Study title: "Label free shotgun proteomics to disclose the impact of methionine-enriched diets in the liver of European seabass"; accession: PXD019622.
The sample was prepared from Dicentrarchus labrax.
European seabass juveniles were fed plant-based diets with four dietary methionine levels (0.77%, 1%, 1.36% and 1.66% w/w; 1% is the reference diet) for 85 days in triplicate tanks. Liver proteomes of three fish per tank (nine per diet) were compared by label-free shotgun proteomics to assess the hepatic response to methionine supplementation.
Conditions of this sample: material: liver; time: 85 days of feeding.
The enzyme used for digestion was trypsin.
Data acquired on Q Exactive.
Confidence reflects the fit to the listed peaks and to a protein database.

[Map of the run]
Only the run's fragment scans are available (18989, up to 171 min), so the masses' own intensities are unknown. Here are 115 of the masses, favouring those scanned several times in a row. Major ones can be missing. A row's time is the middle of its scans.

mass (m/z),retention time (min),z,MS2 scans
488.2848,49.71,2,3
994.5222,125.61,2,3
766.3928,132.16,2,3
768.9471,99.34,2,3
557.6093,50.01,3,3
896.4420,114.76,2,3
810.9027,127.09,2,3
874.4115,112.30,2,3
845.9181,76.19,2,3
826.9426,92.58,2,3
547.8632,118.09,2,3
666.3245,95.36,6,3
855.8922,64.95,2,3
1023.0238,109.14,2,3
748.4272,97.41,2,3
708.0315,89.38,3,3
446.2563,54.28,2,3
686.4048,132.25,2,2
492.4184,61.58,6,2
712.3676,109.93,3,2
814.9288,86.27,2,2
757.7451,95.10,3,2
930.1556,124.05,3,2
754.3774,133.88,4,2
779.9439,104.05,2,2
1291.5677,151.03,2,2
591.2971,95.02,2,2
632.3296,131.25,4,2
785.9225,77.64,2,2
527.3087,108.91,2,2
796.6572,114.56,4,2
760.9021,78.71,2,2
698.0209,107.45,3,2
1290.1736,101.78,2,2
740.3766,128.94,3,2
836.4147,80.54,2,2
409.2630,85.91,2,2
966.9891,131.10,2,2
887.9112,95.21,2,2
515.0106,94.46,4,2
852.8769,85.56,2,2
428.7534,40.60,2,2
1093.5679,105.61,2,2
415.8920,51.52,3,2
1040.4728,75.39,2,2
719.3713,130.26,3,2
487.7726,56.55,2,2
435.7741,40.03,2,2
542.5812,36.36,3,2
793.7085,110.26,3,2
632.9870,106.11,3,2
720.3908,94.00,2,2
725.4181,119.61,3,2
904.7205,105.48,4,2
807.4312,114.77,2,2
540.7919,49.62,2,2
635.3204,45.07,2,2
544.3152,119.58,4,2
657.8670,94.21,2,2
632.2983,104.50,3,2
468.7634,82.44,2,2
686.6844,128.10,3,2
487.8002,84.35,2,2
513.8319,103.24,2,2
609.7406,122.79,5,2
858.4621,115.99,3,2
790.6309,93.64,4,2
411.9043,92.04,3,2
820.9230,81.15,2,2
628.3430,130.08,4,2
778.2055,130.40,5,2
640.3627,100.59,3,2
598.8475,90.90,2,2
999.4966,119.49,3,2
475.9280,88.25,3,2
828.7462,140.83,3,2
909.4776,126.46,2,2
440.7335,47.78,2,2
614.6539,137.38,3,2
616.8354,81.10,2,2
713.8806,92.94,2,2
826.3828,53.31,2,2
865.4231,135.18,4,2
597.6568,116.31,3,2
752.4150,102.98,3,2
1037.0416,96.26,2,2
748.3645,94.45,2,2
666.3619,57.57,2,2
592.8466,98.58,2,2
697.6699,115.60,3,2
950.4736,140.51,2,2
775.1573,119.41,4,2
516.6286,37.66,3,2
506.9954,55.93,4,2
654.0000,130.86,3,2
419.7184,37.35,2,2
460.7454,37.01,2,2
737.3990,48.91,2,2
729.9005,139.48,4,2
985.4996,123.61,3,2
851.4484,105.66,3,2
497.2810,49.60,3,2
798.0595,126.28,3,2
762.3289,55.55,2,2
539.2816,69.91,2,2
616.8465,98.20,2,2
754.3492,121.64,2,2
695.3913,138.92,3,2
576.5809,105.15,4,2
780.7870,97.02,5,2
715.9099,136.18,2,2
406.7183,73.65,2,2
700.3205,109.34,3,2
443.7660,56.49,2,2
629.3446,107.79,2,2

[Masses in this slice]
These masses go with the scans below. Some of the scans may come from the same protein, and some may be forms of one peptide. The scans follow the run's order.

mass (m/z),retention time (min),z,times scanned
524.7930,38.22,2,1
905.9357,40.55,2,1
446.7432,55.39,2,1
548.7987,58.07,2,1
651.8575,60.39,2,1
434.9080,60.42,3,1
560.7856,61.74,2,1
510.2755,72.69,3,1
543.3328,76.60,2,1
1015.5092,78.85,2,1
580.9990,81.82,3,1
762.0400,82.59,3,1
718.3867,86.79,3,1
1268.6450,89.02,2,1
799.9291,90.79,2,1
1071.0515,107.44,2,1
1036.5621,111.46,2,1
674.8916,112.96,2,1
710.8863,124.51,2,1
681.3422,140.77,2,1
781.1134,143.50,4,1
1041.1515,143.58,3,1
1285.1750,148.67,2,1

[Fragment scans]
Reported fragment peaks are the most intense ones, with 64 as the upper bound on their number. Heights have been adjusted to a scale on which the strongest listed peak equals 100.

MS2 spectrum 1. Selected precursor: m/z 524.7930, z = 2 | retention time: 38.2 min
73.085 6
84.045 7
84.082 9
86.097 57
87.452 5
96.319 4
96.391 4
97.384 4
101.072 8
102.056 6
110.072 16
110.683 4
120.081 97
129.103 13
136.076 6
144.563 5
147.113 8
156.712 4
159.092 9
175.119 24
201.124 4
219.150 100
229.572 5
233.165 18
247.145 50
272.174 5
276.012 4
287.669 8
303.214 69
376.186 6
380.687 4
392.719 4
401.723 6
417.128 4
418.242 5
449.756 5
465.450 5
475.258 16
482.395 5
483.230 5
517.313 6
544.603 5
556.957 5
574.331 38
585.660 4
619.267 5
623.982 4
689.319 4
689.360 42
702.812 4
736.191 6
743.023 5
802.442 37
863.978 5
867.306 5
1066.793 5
Interpreted peaks:
- 175.119: y1+
- 303.214: y2+
- 418.242: y3+
- 517.313: y4+
- 574.331: y5+
- 287.669: y5++
- 689.360: y6+
- 802.442: y7+
- 401.723: y7++
- 247.145: b2+
- 475.258: b4+
- 392.719: y7-H2O++
- 219.150: a2+
- 376.186: internal FLD
- 84.082: imm K-NH3
- 86.097: imm L/I
- 120.081: imm F
Call: VFLDGVDKR
Posterior probability: 99%

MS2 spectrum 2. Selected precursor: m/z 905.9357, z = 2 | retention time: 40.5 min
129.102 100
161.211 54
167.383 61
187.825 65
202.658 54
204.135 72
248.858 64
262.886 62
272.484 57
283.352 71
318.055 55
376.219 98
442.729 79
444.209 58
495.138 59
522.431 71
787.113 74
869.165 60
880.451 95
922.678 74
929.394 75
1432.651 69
Interpreted peaks:
- 204.135: y2+
- 376.219: y4+
- 880.451: y9+
- 444.209: b4+
- 129.102: y1-H2O+
Call: KEADAMAVDGGQVYTAGK
Posterior probability: 60%

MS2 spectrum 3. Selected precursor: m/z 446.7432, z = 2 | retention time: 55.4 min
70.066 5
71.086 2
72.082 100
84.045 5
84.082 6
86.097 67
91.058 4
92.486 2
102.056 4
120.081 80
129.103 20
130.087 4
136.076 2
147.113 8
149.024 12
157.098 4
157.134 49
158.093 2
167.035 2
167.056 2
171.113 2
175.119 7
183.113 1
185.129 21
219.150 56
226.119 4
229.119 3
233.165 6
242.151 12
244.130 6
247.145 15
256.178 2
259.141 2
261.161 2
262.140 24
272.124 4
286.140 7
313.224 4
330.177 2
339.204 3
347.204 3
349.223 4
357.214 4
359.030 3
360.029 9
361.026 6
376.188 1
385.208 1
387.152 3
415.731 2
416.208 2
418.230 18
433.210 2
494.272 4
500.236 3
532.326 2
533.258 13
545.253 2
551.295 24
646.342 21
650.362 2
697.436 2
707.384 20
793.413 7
Against scan 1, this peptide measures about 156.10 Da lighter. Recurring here: that scan's b2+. Shifted by that mass: that scan's y2+ to 147.113 (y1+ here), y3+ to 262.140 (y2+ here), y5+ to 418.230 (y4+ here), y6+ to 533.258 (y5+ here), y7+ to 646.342 (y6+ here).
Interpreted peaks:
- 147.113: y1+
- 262.140: y2+
- 418.230: y4+
- 533.258: y5+
- 646.342: y6+
- 793.413: y7+
- 247.145: b2+
- 129.103: y1-H2O+
- 130.087: y1-NH3+
- 244.130: y2-H2O+
- 219.150: a2+
- 157.098: internal GV
- 229.119: internal LD
- 233.165: internal FL-CO
- 261.161: internal FL
- 272.124: internal DGV
- 286.140: internal LDG
- 376.188: internal FLD
- 385.208: internal LDGV
- 387.152: internal DGVD
- 433.210: internal FLDG
- 72.082: imm V
- 84.082: imm K-NH3
- 86.097: imm L/I
- 120.081: imm F
Call: VFLDGVDK
Posterior probability: 99%
Another precursor seems to contribute: AIGVGFATR, charge 2, m/z 446.26; its peaks: y1+ 175.119, b2+ 185.129, b3+ 242.151, y3+ 347.204, y4+ 494.272, y5+ 551.295, y6+ 650.362, y7+ 707.384

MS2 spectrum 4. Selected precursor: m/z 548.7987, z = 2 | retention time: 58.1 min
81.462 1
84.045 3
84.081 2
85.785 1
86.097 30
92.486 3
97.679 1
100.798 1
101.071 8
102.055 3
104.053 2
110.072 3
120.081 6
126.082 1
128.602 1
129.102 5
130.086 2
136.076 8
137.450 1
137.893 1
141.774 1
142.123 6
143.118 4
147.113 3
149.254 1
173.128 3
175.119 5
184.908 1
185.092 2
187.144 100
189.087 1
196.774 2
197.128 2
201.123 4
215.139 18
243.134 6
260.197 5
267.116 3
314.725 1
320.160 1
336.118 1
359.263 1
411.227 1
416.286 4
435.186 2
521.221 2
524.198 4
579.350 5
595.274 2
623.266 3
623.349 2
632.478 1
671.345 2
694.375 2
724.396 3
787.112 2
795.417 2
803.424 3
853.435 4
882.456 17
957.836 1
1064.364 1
Interpreted peaks:
- 147.113: y1+
- 260.197: y2+
- 359.263: y3+
- 416.286: y4+
- 579.350: y5+
- 694.375: y6+
- 795.417: y7+
- 882.456: y8+
- 215.139: b2+
- 129.102: y1-H2O+
- 130.086: y1-NH3+
- 197.128: b2-H2O+
- 187.144: a2+
- 173.128: internal IS-CO
- 189.087: internal ST
- 201.123: internal IS
- 320.160: internal YGV
- 336.118: internal DYG
- 435.186: internal DYGV
- 84.081: imm K-NH3
- 86.097: imm L/I
- 136.076: imm Y
Call: TISTDYGVLK
Posterior probability: 99%

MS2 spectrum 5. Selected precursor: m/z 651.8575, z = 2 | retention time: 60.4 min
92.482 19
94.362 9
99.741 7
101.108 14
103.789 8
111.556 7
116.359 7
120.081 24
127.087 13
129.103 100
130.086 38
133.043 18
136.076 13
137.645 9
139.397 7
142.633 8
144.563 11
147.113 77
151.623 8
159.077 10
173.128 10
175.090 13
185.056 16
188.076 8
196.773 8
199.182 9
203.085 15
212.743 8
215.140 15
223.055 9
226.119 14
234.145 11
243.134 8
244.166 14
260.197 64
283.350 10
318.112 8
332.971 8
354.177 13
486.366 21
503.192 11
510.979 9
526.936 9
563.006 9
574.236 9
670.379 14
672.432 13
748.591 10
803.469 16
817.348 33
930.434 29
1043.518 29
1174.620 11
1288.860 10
Interpreted peaks:
- 147.113: y1+
- 260.197: y2+
- 486.366: y4+
- 672.432: y6+
- 803.469: y7+
- 1174.620: y10+
- 817.348: b7+
- 930.434: b8+
- 1043.518: b9+
- 129.103: y1-H2O+
- 130.086: y1-NH3+
- 226.119: b2-H2O+
- 354.177: b3-H2O+
- 101.108: a1+
- 175.090: internal MA-CO
- 203.085: internal MA
- 318.112: internal MAD
- 503.192: internal DQQM
Call: KDQQMADLILK
Posterior probability: 99%

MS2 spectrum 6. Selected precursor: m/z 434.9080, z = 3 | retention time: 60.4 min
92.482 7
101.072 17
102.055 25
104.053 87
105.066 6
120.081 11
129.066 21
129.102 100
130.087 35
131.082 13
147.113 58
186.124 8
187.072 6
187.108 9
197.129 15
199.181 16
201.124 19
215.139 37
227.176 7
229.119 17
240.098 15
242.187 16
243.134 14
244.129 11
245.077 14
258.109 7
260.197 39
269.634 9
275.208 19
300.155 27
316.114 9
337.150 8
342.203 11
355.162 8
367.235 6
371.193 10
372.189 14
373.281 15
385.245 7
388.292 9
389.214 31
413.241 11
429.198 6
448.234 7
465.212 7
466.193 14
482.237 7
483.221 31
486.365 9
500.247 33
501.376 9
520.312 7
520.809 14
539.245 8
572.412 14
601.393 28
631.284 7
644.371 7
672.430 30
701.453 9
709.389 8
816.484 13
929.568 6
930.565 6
Same neutral mass as scan 5, in a different charge state and at about the same time. Recurring here: that scan's y1+, y2+, y4+ and y6+.
Interpreted peaks:
- 147.113: y1+
- 260.197: y2+
- 373.281: y3+
- 486.365: y4+
- 601.393: y5+
- 672.430: y6+
- 244.129: b2+
- 372.189: b3+
- 500.247: b4+
- 631.284: b5+
- 129.102: y1-H2O+
- 130.087: y1-NH3+
- 242.187: y2-H2O+
- 355.162: b3-NH3+
- 482.237: b4-H2O+
- 483.221: b4-NH3+
- 300.155: internal ADL
- 342.203: internal DLI
- 413.241: internal ADLI
- 101.072: imm Q
- 104.053: imm M
Call: KDQQMADLILK
Posterior probability: 99%
Another precursor seems to contribute: LEQLDEALLKK, charge 3, m/z 433.92; its peaks: b2+ 243.134, y2+ 275.208, b3+ 371.193, y3+ 388.292, y4+ 501.376, y5+ 572.412, y6+ 701.453, y7+ 816.484, y8+ 929.568

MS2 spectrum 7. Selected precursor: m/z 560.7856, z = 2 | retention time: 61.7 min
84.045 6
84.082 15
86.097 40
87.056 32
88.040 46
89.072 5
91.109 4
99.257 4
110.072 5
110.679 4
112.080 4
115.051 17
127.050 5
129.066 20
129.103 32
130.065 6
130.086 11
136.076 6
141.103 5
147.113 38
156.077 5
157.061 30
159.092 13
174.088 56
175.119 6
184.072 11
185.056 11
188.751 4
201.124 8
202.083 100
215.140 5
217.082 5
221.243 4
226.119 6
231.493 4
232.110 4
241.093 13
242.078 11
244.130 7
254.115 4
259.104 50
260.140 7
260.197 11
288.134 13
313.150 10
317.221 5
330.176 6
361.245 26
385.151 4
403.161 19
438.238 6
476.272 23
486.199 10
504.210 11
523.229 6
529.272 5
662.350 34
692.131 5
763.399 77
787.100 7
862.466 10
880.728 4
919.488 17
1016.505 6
Interpreted peaks:
- 147.113: y1+
- 260.197: y2+
- 361.245: y3+
- 476.272: y4+
- 662.350: y5+
- 763.399: y6+
- 862.466: y7+
- 919.488: y8+
- 202.083: b2+
- 259.104: b3+
- 129.103: y1-H2O+
- 130.086: y1-NH3+
- 184.072: b2-H2O+
- 185.056: b2-NH3+
- 241.093: b3-H2O+
- 242.078: b3-NH3+
- 87.056: a1+
- 174.088: a2+
- 201.124: internal VT
- 215.140: internal TL
- 217.082: internal DT
- 226.119: internal SGV-H2O
- 244.130: internal SGV
- 260.140: internal TW-CO
- 288.134: internal TW
- 385.151: internal TWD-H2O
- 403.161: internal TWD
- 504.210: internal TWDT
- 84.082: imm K-NH3
- 86.097: imm L/I
- 88.040: imm D
- 159.092: imm W
Call: NSGVTWDTLK
Posterior probability: 99%

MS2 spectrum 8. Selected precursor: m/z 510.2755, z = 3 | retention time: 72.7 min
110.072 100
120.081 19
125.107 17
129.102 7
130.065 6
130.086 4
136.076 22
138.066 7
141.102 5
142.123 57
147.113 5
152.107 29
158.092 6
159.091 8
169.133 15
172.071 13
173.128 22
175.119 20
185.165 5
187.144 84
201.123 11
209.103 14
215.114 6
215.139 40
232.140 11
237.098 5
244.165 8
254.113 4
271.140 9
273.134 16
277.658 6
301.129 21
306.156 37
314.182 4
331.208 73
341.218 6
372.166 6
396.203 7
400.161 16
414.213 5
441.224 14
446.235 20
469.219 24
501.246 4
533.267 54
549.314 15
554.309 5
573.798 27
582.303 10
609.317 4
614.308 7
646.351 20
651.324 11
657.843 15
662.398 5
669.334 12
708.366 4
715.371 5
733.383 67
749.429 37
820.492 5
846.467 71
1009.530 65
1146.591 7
Interpreted peaks:
- 175.119: y1+
- 232.140: y2+
- 331.208: y3+
- 446.235: y4+
- 533.267: y5+
- 646.351: y6+
- 733.383: y7+
- 846.467: y8+
- 1009.530: y9+
- 1146.591: y10+
- 573.798: y10++
- 609.317: y11++
- 657.843: y12++
- 708.366: y13++
- 215.139: b2+
- 158.092: y1-NH3+
- 215.114: y2-NH3+
- 314.182: y3-NH3+
- 715.371: y7-H2O+
- 187.144: a2+
- 173.128: internal LS-CO
- 201.123: internal LS
- 209.103: internal AH
- 273.134: internal HY-CO
- 301.129: internal HY
- 306.156: internal PAH
- 372.166: internal AHY
- 414.213: internal HYL
- 469.219: internal PAHY
- 501.246: internal HYLS
- 582.303: internal PAHYL
- 669.334: internal PAHYLS
- 110.072: imm H
- 136.076: imm Y
Call: LTPAHYLSLSDVGR
Posterior probability: 99%

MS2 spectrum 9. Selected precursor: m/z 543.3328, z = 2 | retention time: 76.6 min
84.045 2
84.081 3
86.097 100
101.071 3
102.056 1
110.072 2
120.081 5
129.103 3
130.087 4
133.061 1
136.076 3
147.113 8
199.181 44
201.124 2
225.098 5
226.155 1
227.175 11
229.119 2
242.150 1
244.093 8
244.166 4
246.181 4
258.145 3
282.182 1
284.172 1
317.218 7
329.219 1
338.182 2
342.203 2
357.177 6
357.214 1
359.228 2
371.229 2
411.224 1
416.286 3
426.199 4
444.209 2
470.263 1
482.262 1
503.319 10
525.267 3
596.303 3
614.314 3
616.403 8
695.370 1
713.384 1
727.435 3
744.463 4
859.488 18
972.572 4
Interpreted peaks:
- 147.113: y1+
- 246.181: y2+
- 317.218: y3+
- 416.286: y4+
- 503.319: y5+
- 616.403: y6+
- 744.463: y7+
- 859.488: y8+
- 972.572: y9+
- 227.175: b2+
- 342.203: b3+
- 470.263: b4+
- 129.103: y1-H2O+
- 130.087: y1-NH3+
- 727.435: y7-NH3+
- 199.181: a2+
- 201.124: internal LS
- 229.119: internal LD
- 242.150: internal QL
- 244.093: internal DQ
- 258.145: internal SVA
- 357.177: internal LDQ
- 357.214: internal SVAV
- 371.229: internal LSVA
- 444.209: internal DQLS
- 84.045: imm Q-NH3
- 84.081: imm K-NH3
- 86.097: imm L/I
- 101.071: imm Q
Call: ILDQLSVAVK
Posterior probability: 99%

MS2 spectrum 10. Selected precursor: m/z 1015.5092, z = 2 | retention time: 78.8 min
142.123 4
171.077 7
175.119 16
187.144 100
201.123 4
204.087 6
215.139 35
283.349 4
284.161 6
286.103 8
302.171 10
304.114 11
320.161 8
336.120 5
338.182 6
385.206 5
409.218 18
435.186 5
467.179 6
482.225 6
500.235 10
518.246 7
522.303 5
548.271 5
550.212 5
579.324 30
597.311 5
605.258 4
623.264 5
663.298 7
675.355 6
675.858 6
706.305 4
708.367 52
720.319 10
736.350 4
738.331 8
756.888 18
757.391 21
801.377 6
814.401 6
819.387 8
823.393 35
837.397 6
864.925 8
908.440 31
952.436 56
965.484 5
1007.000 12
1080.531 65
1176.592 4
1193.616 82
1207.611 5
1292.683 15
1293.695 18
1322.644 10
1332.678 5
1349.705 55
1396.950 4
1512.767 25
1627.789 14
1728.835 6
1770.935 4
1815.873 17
Relative to scan 4, this peptide measures about 933.42 Da heavier. Shared peaks include scan 4's b2+. Moved by the same mass: that scan's y1+ to 1080.531 (y9+ here), y2+ to 1193.616 (y10+ here), y3+ to 1292.683 (y11+ here), y4+ to 1349.705 (y12+ here), y5+ to 1512.767 (y13+ here).
Interpreted peaks:
- 175.119: y1+
- 338.182: y2+
- 409.218: y3+
- 522.303: y4+
- 579.324: y5+
- 708.367: y6+
- 823.393: y7+
- 952.436: y8+
- 1080.531: y9+
- 1193.616: y10+
- 597.311: y10++
- 1292.683: y11+
- 1349.705: y12+
- 675.355: y12++
- 1512.767: y13+
- 756.888: y13++
- 1627.789: y14+
- 814.401: y14++
- 1728.835: y15+
- 864.925: y15++
- 1815.873: y16+
- 908.440: y16++
- 215.139: b2+
- 302.171: b3+
- 518.246: b5+
- 738.331: b7+
- 837.397: b8+
- 1207.611: b11+
- 1322.644: b12+
- 1176.592: y10-NH3+
- 1332.678: y12-NH3+
- 284.161: b3-H2O+
- 385.206: b4-H2O+
- 500.235: b5-H2O+
- 663.298: b6-H2O+
- 720.319: b7-H2O+
- 819.387: b8-H2O+
- 187.144: a2+
- 1007.000: precursor-NH3++
- 201.123: internal IS
- 286.103: internal STD-H2O
- 304.114: internal STD
- 320.161: internal YGV
- 336.120: internal DYG
- 435.186: internal DYGV
- 467.179: internal STDY
- 675.858: y12++ isotope
- 757.391: y13++ isotope
- 1293.695: y11+ isotope
Call: TISTDYGVLKEDEGIAYR
Posterior probability: 99%

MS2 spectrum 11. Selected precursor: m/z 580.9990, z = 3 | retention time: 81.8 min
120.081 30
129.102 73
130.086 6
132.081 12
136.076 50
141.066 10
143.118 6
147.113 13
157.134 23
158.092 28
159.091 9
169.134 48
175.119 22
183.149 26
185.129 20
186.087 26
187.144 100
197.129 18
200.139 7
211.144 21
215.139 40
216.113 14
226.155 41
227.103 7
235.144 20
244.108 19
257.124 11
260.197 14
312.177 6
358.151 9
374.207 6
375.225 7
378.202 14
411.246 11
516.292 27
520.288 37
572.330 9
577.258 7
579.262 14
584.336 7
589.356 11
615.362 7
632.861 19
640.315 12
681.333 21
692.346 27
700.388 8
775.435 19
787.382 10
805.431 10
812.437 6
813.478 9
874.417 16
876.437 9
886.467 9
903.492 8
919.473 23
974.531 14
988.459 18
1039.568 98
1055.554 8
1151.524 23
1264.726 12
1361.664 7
Interpreted peaks:
- 175.119: y1+
- 572.330: y4+
- 700.388: y5+
- 813.478: y6+
- 1039.568: y8+
- 520.288: y8++
- 584.336: y9++
- 1264.726: y10+
- 632.861: y10++
- 215.139: b2+
- 378.202: b3+
- 158.092: y1-NH3+
- 197.129: b2-H2O+
- 187.144: a2+
- 226.155: internal PK
- 227.103: internal PE
- 120.081: imm F
- 136.076: imm Y
Call: TLYVPKPEIQHLFR
Posterior probability: 99%

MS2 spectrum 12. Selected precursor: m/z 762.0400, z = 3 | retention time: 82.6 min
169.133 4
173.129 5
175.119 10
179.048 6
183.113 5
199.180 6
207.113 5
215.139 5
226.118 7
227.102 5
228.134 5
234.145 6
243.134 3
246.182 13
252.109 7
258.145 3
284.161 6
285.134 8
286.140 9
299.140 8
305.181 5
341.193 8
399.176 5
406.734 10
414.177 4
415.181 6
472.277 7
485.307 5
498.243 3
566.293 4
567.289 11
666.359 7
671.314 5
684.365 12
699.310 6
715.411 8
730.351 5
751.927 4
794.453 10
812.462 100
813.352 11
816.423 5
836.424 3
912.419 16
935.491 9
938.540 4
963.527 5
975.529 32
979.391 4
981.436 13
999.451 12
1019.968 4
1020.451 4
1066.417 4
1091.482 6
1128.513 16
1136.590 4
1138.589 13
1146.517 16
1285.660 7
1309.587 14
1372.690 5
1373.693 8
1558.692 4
Interpreted peaks:
- 246.182: y2+
- 472.277: y4+
- 715.411: y6+
- 812.462: y7+
- 406.734: y7++
- 975.529: y8+
- 1138.589: y9+
- 1285.660: y10+
- 1372.690: y11+
- 286.140: b3+
- 415.181: b4+
- 699.310: b6+
- 813.352: b7+
- 912.419: b8+
- 999.451: b9+
- 1146.517: b10+
- 1309.587: b11+
- 1019.968: b17++
- 794.453: y7-H2O+
- 981.436: b9-H2O+
- 1128.513: b10-H2O+
- 258.145: a3+
- 671.314: a6+
- 215.139: internal IE-CO
- 227.102: internal PE
- 243.134: internal IE
- 252.109: internal HN
- 285.134: internal FH
- 341.193: internal PSR
- 399.176: internal FHN
- 414.177: internal EFH
- 498.243: internal FHNV
- 567.289: internal PSRPE
- 666.359: internal PSRPEV
- 1373.693: y11+ isotope
Call: GDIEFHNVSFYYPSRPEVK
Posterior probability: 99%

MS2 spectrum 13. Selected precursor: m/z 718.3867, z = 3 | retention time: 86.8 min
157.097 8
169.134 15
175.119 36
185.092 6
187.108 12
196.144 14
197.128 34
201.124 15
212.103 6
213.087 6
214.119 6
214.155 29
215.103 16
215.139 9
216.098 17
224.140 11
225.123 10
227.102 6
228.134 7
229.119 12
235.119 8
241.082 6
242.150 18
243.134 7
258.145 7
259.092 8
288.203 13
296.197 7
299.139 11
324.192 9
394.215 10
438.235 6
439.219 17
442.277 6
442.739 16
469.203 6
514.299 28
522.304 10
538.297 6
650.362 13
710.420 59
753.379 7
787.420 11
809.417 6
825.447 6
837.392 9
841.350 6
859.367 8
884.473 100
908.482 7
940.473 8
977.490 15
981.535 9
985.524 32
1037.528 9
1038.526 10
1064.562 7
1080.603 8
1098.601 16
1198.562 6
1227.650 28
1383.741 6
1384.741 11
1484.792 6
Interpreted peaks:
- 175.119: y1+
- 522.304: y4+
- 650.362: y5+
- 787.420: y6+
- 394.215: y6++
- 884.473: y7+
- 442.739: y7++
- 985.524: y8+
- 1098.601: y9+
- 1227.650: y10+
- 1383.741: y12+
- 1484.792: y13+
- 242.150: b2+
- 940.473: b17++
- 1080.603: y9-H2O+
- 224.140: b2-H2O+
- 225.123: b2-NH3+
- 324.192: b3-NH3+
- 438.235: b4-H2O+
- 439.219: b4-NH3+
- 753.379: b7-NH3+
- 809.417: b8-H2O+
- 908.482: b9-H2O+
- 1037.528: b10-H2O+
- 214.155: a2+
- 157.097: internal GV
- 187.108: internal VD-CO
- 197.128: internal LT-H2O
- 201.124: internal VE-CO
- 214.119: internal VN
- 215.103: internal VD
- 215.139: internal LT
- 216.098: internal NT
- 229.119: internal VE
- 235.119: internal PH
- 243.134: internal EL
- 258.145: internal TGV
- 1038.526: b10-H2O+ isotope
Call: QLVDVNTGVELTPHQTFVR
Posterior probability: 99%

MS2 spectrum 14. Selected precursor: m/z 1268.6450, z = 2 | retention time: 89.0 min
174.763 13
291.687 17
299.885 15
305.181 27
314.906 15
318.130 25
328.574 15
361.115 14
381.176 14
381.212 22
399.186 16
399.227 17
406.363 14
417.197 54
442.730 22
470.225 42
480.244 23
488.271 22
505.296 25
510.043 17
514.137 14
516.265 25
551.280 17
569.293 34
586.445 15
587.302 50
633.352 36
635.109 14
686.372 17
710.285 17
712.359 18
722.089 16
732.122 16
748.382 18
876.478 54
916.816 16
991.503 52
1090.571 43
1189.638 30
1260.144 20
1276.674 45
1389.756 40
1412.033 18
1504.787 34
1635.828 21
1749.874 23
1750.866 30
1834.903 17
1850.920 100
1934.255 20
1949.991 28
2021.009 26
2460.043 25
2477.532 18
Interpreted peaks:
- 305.181: y3+
- 505.296: y5+
- 633.352: y6+
- 748.382: y7+
- 876.478: y8+
- 991.503: y9+
- 1090.571: y10+
- 1189.638: y11+
- 1276.674: y12+
- 1389.756: y13+
- 1504.787: y14+
- 1635.828: y15+
- 1749.874: y16+
- 1850.920: y17+
- 1949.991: y18+
- 2021.009: y19+
- 417.197: b4+
- 516.265: b5+
- 587.302: b6+
- 686.372: b7+
- 488.271: y5-NH3+
- 399.186: b4-H2O+
- 569.293: b6-H2O+
- 318.130: internal STE
- 361.115: internal NMD
- 1750.866: y16+ isotope
Call: VSTEVAVTNMDLSVVDKDQSIGTK
Posterior probability: 99%

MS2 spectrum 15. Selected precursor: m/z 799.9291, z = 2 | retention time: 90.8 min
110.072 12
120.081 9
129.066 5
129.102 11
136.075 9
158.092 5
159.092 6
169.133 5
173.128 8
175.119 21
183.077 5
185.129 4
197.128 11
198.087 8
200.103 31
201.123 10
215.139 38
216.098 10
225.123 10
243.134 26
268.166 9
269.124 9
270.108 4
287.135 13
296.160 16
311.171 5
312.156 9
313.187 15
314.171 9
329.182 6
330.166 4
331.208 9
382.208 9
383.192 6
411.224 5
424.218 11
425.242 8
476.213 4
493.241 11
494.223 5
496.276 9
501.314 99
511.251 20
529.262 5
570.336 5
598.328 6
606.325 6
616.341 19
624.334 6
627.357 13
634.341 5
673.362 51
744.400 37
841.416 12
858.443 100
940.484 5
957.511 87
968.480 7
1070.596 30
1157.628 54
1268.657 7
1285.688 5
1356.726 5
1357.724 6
Interpreted peaks: nothing assigned
Call: none found

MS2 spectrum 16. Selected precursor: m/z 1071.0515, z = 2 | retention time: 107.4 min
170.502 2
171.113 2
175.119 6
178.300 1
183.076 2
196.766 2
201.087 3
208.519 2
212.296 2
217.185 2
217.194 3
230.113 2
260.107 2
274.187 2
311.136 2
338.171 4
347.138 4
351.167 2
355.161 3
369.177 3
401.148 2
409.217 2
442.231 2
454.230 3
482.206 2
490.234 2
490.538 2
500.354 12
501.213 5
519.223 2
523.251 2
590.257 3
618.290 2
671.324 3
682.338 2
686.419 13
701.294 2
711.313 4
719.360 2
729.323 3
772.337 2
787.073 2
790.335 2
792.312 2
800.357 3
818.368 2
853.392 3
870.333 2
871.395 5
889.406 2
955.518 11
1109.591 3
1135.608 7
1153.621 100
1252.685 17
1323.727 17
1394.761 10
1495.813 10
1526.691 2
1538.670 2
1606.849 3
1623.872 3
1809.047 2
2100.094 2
Interpreted peaks:
- 175.119: y1+
- 274.187: y2+
- 500.354: y4+
- 686.419: y6+
- 955.518: y9+
- 1153.621: y11+
- 1252.685: y12+
- 1323.727: y13+
- 1394.761: y14+
- 1495.813: y15+
- 1623.872: y16+
- 201.087: b2+
- 818.368: b8+
- 889.406: b9+
- 1135.608: y11-H2O+
- 1606.849: y16-NH3+
- 183.076: b2-H2O+
- 369.177: b4-H2O+
- 729.323: b7-H2O+
- 800.357: b8-H2O+
- 871.395: b9-H2O+
- 171.113: internal AV
- 230.113: internal QT
- 260.107: internal MQ
- 347.138: internal SMQ
Call: EAVSMQTAAVPTPGDADLLVR
Posterior probability: 99%

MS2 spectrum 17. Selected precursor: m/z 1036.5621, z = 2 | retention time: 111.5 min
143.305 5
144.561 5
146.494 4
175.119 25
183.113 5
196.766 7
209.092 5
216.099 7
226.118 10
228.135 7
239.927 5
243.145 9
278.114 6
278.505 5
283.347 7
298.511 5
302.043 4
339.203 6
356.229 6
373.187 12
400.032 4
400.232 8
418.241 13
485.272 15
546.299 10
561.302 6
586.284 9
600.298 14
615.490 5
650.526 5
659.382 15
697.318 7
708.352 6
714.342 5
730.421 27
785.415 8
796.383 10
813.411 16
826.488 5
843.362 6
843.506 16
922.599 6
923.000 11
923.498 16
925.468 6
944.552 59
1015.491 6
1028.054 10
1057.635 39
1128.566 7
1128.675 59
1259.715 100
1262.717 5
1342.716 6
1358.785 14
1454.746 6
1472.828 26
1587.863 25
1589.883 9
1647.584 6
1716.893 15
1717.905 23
Interpreted peaks:
- 175.119: y1+
- 418.241: y4+
- 546.299: y5+
- 659.382: y6+
- 730.421: y7+
- 843.506: y8+
- 944.552: y9+
- 1057.635: y10+
- 1128.675: y11+
- 1259.715: y12+
- 1358.785: y13+
- 1472.828: y14+
- 1587.863: y15+
- 1716.893: y16+
- 923.000: y17++
- 228.135: b2+
- 356.229: b3+
- 485.272: b4+
- 600.298: b5+
- 714.342: b6+
- 813.411: b7+
- 1015.491: b9+
- 1128.566: b10+
- 1342.716: b12+
- 400.232: y4-H2O+
- 339.203: b3-NH3+
- 697.318: b6-NH3+
- 796.383: b7-NH3+
- 785.415: a7+
- 1028.054: precursor-NH3++
- 243.145: internal NK
- 923.498: y17++ isotope
- 1717.905: y16+ isotope
Call: INKEDNVMAITLALQTAAR
Posterior probability: 99%

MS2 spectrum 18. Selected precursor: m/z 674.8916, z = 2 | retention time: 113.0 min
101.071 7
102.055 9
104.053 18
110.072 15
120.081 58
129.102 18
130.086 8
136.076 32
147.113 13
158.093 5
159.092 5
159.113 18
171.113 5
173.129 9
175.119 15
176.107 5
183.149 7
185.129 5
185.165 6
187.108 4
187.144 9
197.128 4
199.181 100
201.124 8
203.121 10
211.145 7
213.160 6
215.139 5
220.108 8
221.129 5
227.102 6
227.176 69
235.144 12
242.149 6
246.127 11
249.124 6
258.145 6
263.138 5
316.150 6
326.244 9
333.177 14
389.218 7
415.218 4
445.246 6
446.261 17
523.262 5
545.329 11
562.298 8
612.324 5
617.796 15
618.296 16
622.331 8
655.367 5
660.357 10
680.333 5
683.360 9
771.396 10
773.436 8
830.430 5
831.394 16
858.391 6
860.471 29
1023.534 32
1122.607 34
Interpreted peaks:
- 147.113: y1+
- 333.177: y3+
- 446.261: y4+
- 545.329: y5+
- 660.357: y6+
- 773.436: y7+
- 860.471: y8+
- 1023.534: y9+
- 1122.607: y10+
- 227.176: b2+
- 326.244: b3+
- 129.102: y1-H2O+
- 130.086: y1-NH3+
- 258.145: y2-H2O+
- 316.150: y3-NH3+
- 199.181: a2+
- 171.113: internal LG
- 173.129: internal SL-CO
- 185.165: internal IV-CO
- 201.124: internal SL
- 213.160: internal IV
- 235.144: internal VY-CO
- 263.138: internal VY
- 415.218: internal SLDV
- 102.055: imm E
- 136.076: imm Y
Call: IIVYSLDVLGEK
Posterior probability: 99%

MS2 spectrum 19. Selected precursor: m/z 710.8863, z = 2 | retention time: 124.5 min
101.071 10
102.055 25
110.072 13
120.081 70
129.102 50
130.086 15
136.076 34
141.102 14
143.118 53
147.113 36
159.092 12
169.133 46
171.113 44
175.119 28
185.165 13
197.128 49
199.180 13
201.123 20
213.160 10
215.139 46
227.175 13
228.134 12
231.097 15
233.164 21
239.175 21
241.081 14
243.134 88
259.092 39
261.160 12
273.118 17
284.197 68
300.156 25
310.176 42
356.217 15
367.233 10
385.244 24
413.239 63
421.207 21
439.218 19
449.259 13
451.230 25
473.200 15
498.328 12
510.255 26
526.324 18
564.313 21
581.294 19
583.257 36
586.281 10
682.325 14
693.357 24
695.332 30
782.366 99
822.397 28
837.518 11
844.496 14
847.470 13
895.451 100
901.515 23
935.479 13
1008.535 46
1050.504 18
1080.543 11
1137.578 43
Interpreted peaks:
- 147.113: y1+
- 310.176: y2+
- 439.218: y3+
- 510.255: y4+
- 581.294: y5+
- 695.332: y6+
- 782.366: y7+
- 895.451: y8+
- 1008.535: y9+
- 1137.578: y10+
- 171.113: b2+
- 284.197: b3+
- 413.239: b4+
- 526.324: b5+
- 129.102: y1-H2O+
- 130.086: y1-NH3+
- 421.207: y3-H2O+
- 143.118: a2+
- 385.244: a4+
- 498.328: a5+
- 199.180: internal LI-CO
- 201.123: internal IS
- 215.139: internal IE-CO
- 227.175: internal LI
- 243.134: internal IE
- 273.118: internal SNA
- 356.217: internal LIE
- 102.055: imm E
- 136.076: imm Y
Call: GLIEIISNAAEYK
Posterior probability: 99%

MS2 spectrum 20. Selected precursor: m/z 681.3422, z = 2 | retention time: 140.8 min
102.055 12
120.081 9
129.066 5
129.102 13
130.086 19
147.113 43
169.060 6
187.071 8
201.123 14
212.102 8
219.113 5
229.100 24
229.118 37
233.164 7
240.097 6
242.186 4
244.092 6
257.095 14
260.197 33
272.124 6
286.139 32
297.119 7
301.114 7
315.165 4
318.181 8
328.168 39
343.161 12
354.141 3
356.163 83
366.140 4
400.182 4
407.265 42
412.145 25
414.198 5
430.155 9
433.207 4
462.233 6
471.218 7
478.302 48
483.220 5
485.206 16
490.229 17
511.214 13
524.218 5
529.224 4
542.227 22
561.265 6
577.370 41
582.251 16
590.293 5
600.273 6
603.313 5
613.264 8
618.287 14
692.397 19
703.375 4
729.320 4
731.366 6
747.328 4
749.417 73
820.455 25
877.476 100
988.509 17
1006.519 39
Interpreted peaks:
- 147.113: y1+
- 260.197: y2+
- 407.265: y3+
- 478.302: y4+
- 577.370: y5+
- 692.397: y6+
- 749.417: y7+
- 820.455: y8+
- 877.476: y9+
- 1006.519: y10+
- 257.095: b2+
- 356.163: b3+
- 485.206: b4+
- 542.227: b5+
- 613.264: b6+
- 129.102: y1-H2O+
- 130.086: y1-NH3+
- 242.186: y2-H2O+
- 988.509: y10-H2O+
- 524.218: b5-H2O+
- 229.100: a2+
- 328.168: a3+
- 129.066: internal GA
- 169.060: internal EG-H2O
- 187.071: internal EG
- 201.123: internal VE-CO
- 219.113: internal AF
- 229.118: internal VE
- 244.092: internal AGD
- 272.124: internal GDV
- 286.139: internal VEG
- 301.114: internal GAGD
- 318.181: internal VAF
- 343.161: internal AGDV
- 433.207: internal DVAF
- 102.055: imm E
- 120.081: imm F
Call: C(+39.99)LVEGAGDVAFIK
Posterior probability: 75%

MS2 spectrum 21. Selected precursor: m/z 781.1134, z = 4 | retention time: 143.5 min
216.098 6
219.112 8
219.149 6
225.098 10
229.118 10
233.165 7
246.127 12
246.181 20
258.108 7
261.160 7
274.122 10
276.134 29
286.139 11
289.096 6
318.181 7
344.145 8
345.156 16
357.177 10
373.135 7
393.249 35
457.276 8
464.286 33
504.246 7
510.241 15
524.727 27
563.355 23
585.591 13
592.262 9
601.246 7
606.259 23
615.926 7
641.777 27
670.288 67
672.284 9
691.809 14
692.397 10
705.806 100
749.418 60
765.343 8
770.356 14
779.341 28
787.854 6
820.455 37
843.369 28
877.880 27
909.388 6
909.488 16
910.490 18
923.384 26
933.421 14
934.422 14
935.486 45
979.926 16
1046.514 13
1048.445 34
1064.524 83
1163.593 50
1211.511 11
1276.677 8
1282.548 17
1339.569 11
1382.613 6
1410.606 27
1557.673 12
Interpreted peaks:
- 246.181: y2+
- 393.249: y3+
- 464.286: y4+
- 563.355: y5+
- 692.397: y6+
- 749.418: y7+
- 820.455: y8+
- 935.486: y9+
- 1064.524: y10+
- 1163.593: y11+
- 1276.677: y12+
- 225.098: b2+
- 510.241: b4+
- 770.356: b6+
- 933.421: b7+
- 1048.445: b8+
- 524.727: b8++
- 1211.511: b9+
- 606.259: b9++
- 1282.548: b10+
- 641.777: b10++
- 1339.569: b11+
- 670.288: b11++
- 1410.606: b12+
- 705.806: b12++
- 1557.673: b13+
- 779.341: b13++
- 843.369: b14++
- 923.384: b15++
- 615.926: b15+++
- 979.926: b16++
- 1046.514: y10-H2O+
- 1382.613: a12+
- 219.112: internal AF
- 229.118: internal VE
- 246.127: internal C(+57.02)L-CO
- 258.108: internal AGE
- 274.122: internal C(+57.02)L
- 276.134: internal FQ
- 286.139: internal GEV
- 289.096: internal QC(+57.02)
- 318.181: internal VAF
- 344.145: internal VED
- 357.177: internal AGEV
- 373.135: internal EDAG
- 934.422: b7+ isotope
Call: SHREPYYDYAGAFQC(+57.02)LVEDAGEVAFVK
Posterior probability: 99%

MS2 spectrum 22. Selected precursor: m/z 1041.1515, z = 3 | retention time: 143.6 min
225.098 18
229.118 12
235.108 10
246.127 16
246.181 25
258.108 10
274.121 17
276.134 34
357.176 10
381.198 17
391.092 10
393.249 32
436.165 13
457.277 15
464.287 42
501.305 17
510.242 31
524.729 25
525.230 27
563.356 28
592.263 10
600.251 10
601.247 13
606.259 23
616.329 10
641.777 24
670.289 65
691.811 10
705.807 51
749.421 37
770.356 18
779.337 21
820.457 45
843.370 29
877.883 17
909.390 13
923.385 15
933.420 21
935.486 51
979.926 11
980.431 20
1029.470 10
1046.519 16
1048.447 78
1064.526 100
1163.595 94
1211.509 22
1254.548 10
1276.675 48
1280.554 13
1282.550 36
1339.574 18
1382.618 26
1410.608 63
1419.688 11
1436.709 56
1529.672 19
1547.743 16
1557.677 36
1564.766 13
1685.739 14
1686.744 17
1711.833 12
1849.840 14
The same neutral mass as scan 21, in a different charge state and at about the same time. Recurring here: scan 21's y4+, y5+, y7+, y8+, y9+, y10+, y11+ and y12+.
Interpreted peaks:
- 246.181: y2+
- 393.249: y3+
- 464.287: y4+
- 563.356: y5+
- 749.421: y7+
- 820.457: y8+
- 935.486: y9+
- 1064.526: y10+
- 1163.595: y11+
- 1276.675: y12+
- 1436.709: y13+
- 1564.766: y14+
- 1711.833: y15+
- 225.098: b2+
- 381.198: b3+
- 510.242: b4+
- 770.356: b6+
- 933.420: b7+
- 1048.447: b8+
- 524.729: b8++
- 1211.509: b9+
- 606.259: b9++
- 1282.550: b10+
- 641.777: b10++
- 1339.574: b11+
- 670.289: b11++
- 1410.608: b12+
- 705.807: b12++
- 1557.677: b13+
- 779.337: b13++
- 1685.739: b14+
- 843.370: b14++
- 923.385: b15++
- 979.926: b16++
- 1029.470: b17++
- 1046.519: y10-H2O+
- 1419.688: y13-NH3+
- 1547.743: y14-NH3+
- 1254.548: a10+
- 1382.618: a12+
- 1529.672: a13+
- 229.118: internal VE
- 235.108: internal YA
- 246.127: internal C(+57.02)L-CO
- 258.108: internal AGE
- 274.121: internal C(+57.02)L
- 276.134: internal FQ
- 357.176: internal AGEV
- 436.165: internal FQC(+57.02)
- 525.230: b8++ isotope
- 980.431: b16++ isotope
- 1686.744: b14+ isotope
Call: SHREPYYDYAGAFQC(+57.02)LVEDAGEVAFVK
Posterior probability: 99%

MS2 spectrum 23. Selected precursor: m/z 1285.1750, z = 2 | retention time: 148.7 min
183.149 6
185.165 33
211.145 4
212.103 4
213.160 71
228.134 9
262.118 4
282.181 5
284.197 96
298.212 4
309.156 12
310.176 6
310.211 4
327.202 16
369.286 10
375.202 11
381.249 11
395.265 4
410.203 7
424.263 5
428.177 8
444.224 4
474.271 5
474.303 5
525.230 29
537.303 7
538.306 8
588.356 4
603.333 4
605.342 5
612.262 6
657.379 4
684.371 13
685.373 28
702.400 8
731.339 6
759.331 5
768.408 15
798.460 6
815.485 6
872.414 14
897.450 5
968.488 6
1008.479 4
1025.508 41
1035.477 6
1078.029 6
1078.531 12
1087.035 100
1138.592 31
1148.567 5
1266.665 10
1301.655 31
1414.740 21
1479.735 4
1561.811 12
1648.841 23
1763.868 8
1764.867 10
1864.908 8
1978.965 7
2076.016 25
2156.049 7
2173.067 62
Interpreted peaks:
- 474.303: y4+
- 605.342: y5+
- 768.408: y6+
- 897.450: y7+
- 968.488: y8+
- 1025.508: y9+
- 1138.592: y10+
- 1301.655: y11+
- 1414.740: y12+
- 1561.811: y13+
- 1648.841: y14+
- 1763.868: y15+
- 1864.908: y16+
- 1978.965: y17+
- 2076.016: y18+
- 2173.067: y19+
- 1087.035: y19++
- 213.160: b2+
- 284.197: b3+
- 1008.479: y9-NH3+
- 2156.049: y19-NH3+
- 1078.029: y19-H2O++
- 1078.531: y19-NH3++
- 185.165: a2+
- 183.149: internal LP-CO
- 211.145: internal LP
- 212.103: internal PN
- 282.181: internal ALP
- 309.156: internal PPN
- 381.249: internal VALP
- 410.203: internal PPNT
- 428.177: internal PNTD
- 525.230: internal PPNTD
- 537.303: internal FLYL
- 612.262: internal PPNTDS
- 1764.867: y15+ isotope
Call: LVALPPNTDSFLYLGAEYMSIVR
Posterior probability: 99%

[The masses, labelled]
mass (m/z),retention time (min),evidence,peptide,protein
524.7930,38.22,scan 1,VFLDGVDKR,si:dkey-251i10.1
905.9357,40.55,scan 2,KEADAMAVDGGQVYTAGK (uncertain),"Serotransferrin (C3TVB1), if the peptide is right"
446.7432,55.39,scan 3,VFLDGVDK,si:dkey-251i10.1
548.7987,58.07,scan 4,TISTDYGVLK,thioredoxin-dependent peroxiredoxin (A0A8J9S2M9)
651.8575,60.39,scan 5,KDQQMADLILK,Serotransferrin (C3TVB1)
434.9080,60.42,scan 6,KDQQMADLILK,Serotransferrin (C3TVB1)
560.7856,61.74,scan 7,NSGVTWDTLK,Serotransferrin (C3TVB1)
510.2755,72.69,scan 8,LTPAHYLSLSDVGR,rpn2
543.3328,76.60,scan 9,ILDQLSVAVK,Bile salt export pump (A0A8C4HBF1)
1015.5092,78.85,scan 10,TISTDYGVLKEDEGIAYR,thioredoxin-dependent peroxiredoxin (A0A8J9S2M9)
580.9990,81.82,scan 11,TLYVPKPEIQHLFR,rpn2
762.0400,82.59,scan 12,GDIEFHNVSFYYPSRPEVK,Bile salt export pump (A0A8C4HBF1)
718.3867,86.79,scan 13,QLVDVNTGVELTPHQTFVR,rpn2
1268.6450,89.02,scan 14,VSTEVAVTNMDLSVVDKDQSIGTK,rpn2
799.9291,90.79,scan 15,not assigned,-
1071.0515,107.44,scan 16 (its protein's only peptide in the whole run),EAVSMQTAAVPTPGDADLLVR,15-oxoprostaglandin 13-reductase (A0A8C4DKS5) (rests on one peptide)
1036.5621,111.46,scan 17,INKEDNVMAITLALQTAAR,rpn2
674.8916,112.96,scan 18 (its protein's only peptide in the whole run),IIVYSLDVLGEK,Nuclear receptor 2C2-associated protein (A0A8P4FX75) (rests on one peptide)
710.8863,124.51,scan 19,GLIEIISNAAEYK,snrnp200
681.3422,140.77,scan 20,C(+39.99)LVEGAGDVAFIK (uncertain),"Serotransferrin (C3TVB1), if the peptide is right"
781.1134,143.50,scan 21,SHREPYYDYAGAFQC(+57.02)LVEDAGEVAFVK,Serotransferrin (C3TVB1)
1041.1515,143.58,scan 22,SHREPYYDYAGAFQC(+57.02)LVEDAGEVAFVK,Serotransferrin (C3TVB1)
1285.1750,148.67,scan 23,LVALPPNTDSFLYLGAEYMSIVR,Serotransferrin (C3TVB1)

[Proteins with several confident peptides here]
- Scans 1 and 3: 2 peptides of ADP/ATP translocase (si:dkey-251i10.1, A0A8P4FVG4). These scans cover residues 100-108 of its 300 residues.
- Scans 4 and 10: 2 peptides of thioredoxin-dependent peroxiredoxin (A0A8J9S2M9). These scans cover residues 111-128 of its 198 residues.
- Scans 5, 6, 7, 21, 22 and 23: 4 peptides of Serotransferrin (C3TVB1). These scans cover residues 193-219, 263-273, 304-326 and 438-447 of its 691 residues. Scans 2 and 20 may belong here too.
- Scans 8, 11, 13, 14 and 17: 5 peptides of Dolichyl-diphosphooligosaccharide--protein glycosyltransferase subunit 2 (rpn2, A0A8C4FDG4). These scans cover residues 37-50, 166-184, 376-399, 426-444 and 525-538 of its 677 residues.
- Scans 9 and 12: 2 peptides of Bile salt export pump (LOC127378842, A0A8C4HBF1). These scans cover residues 451-479 of its 1364 residues.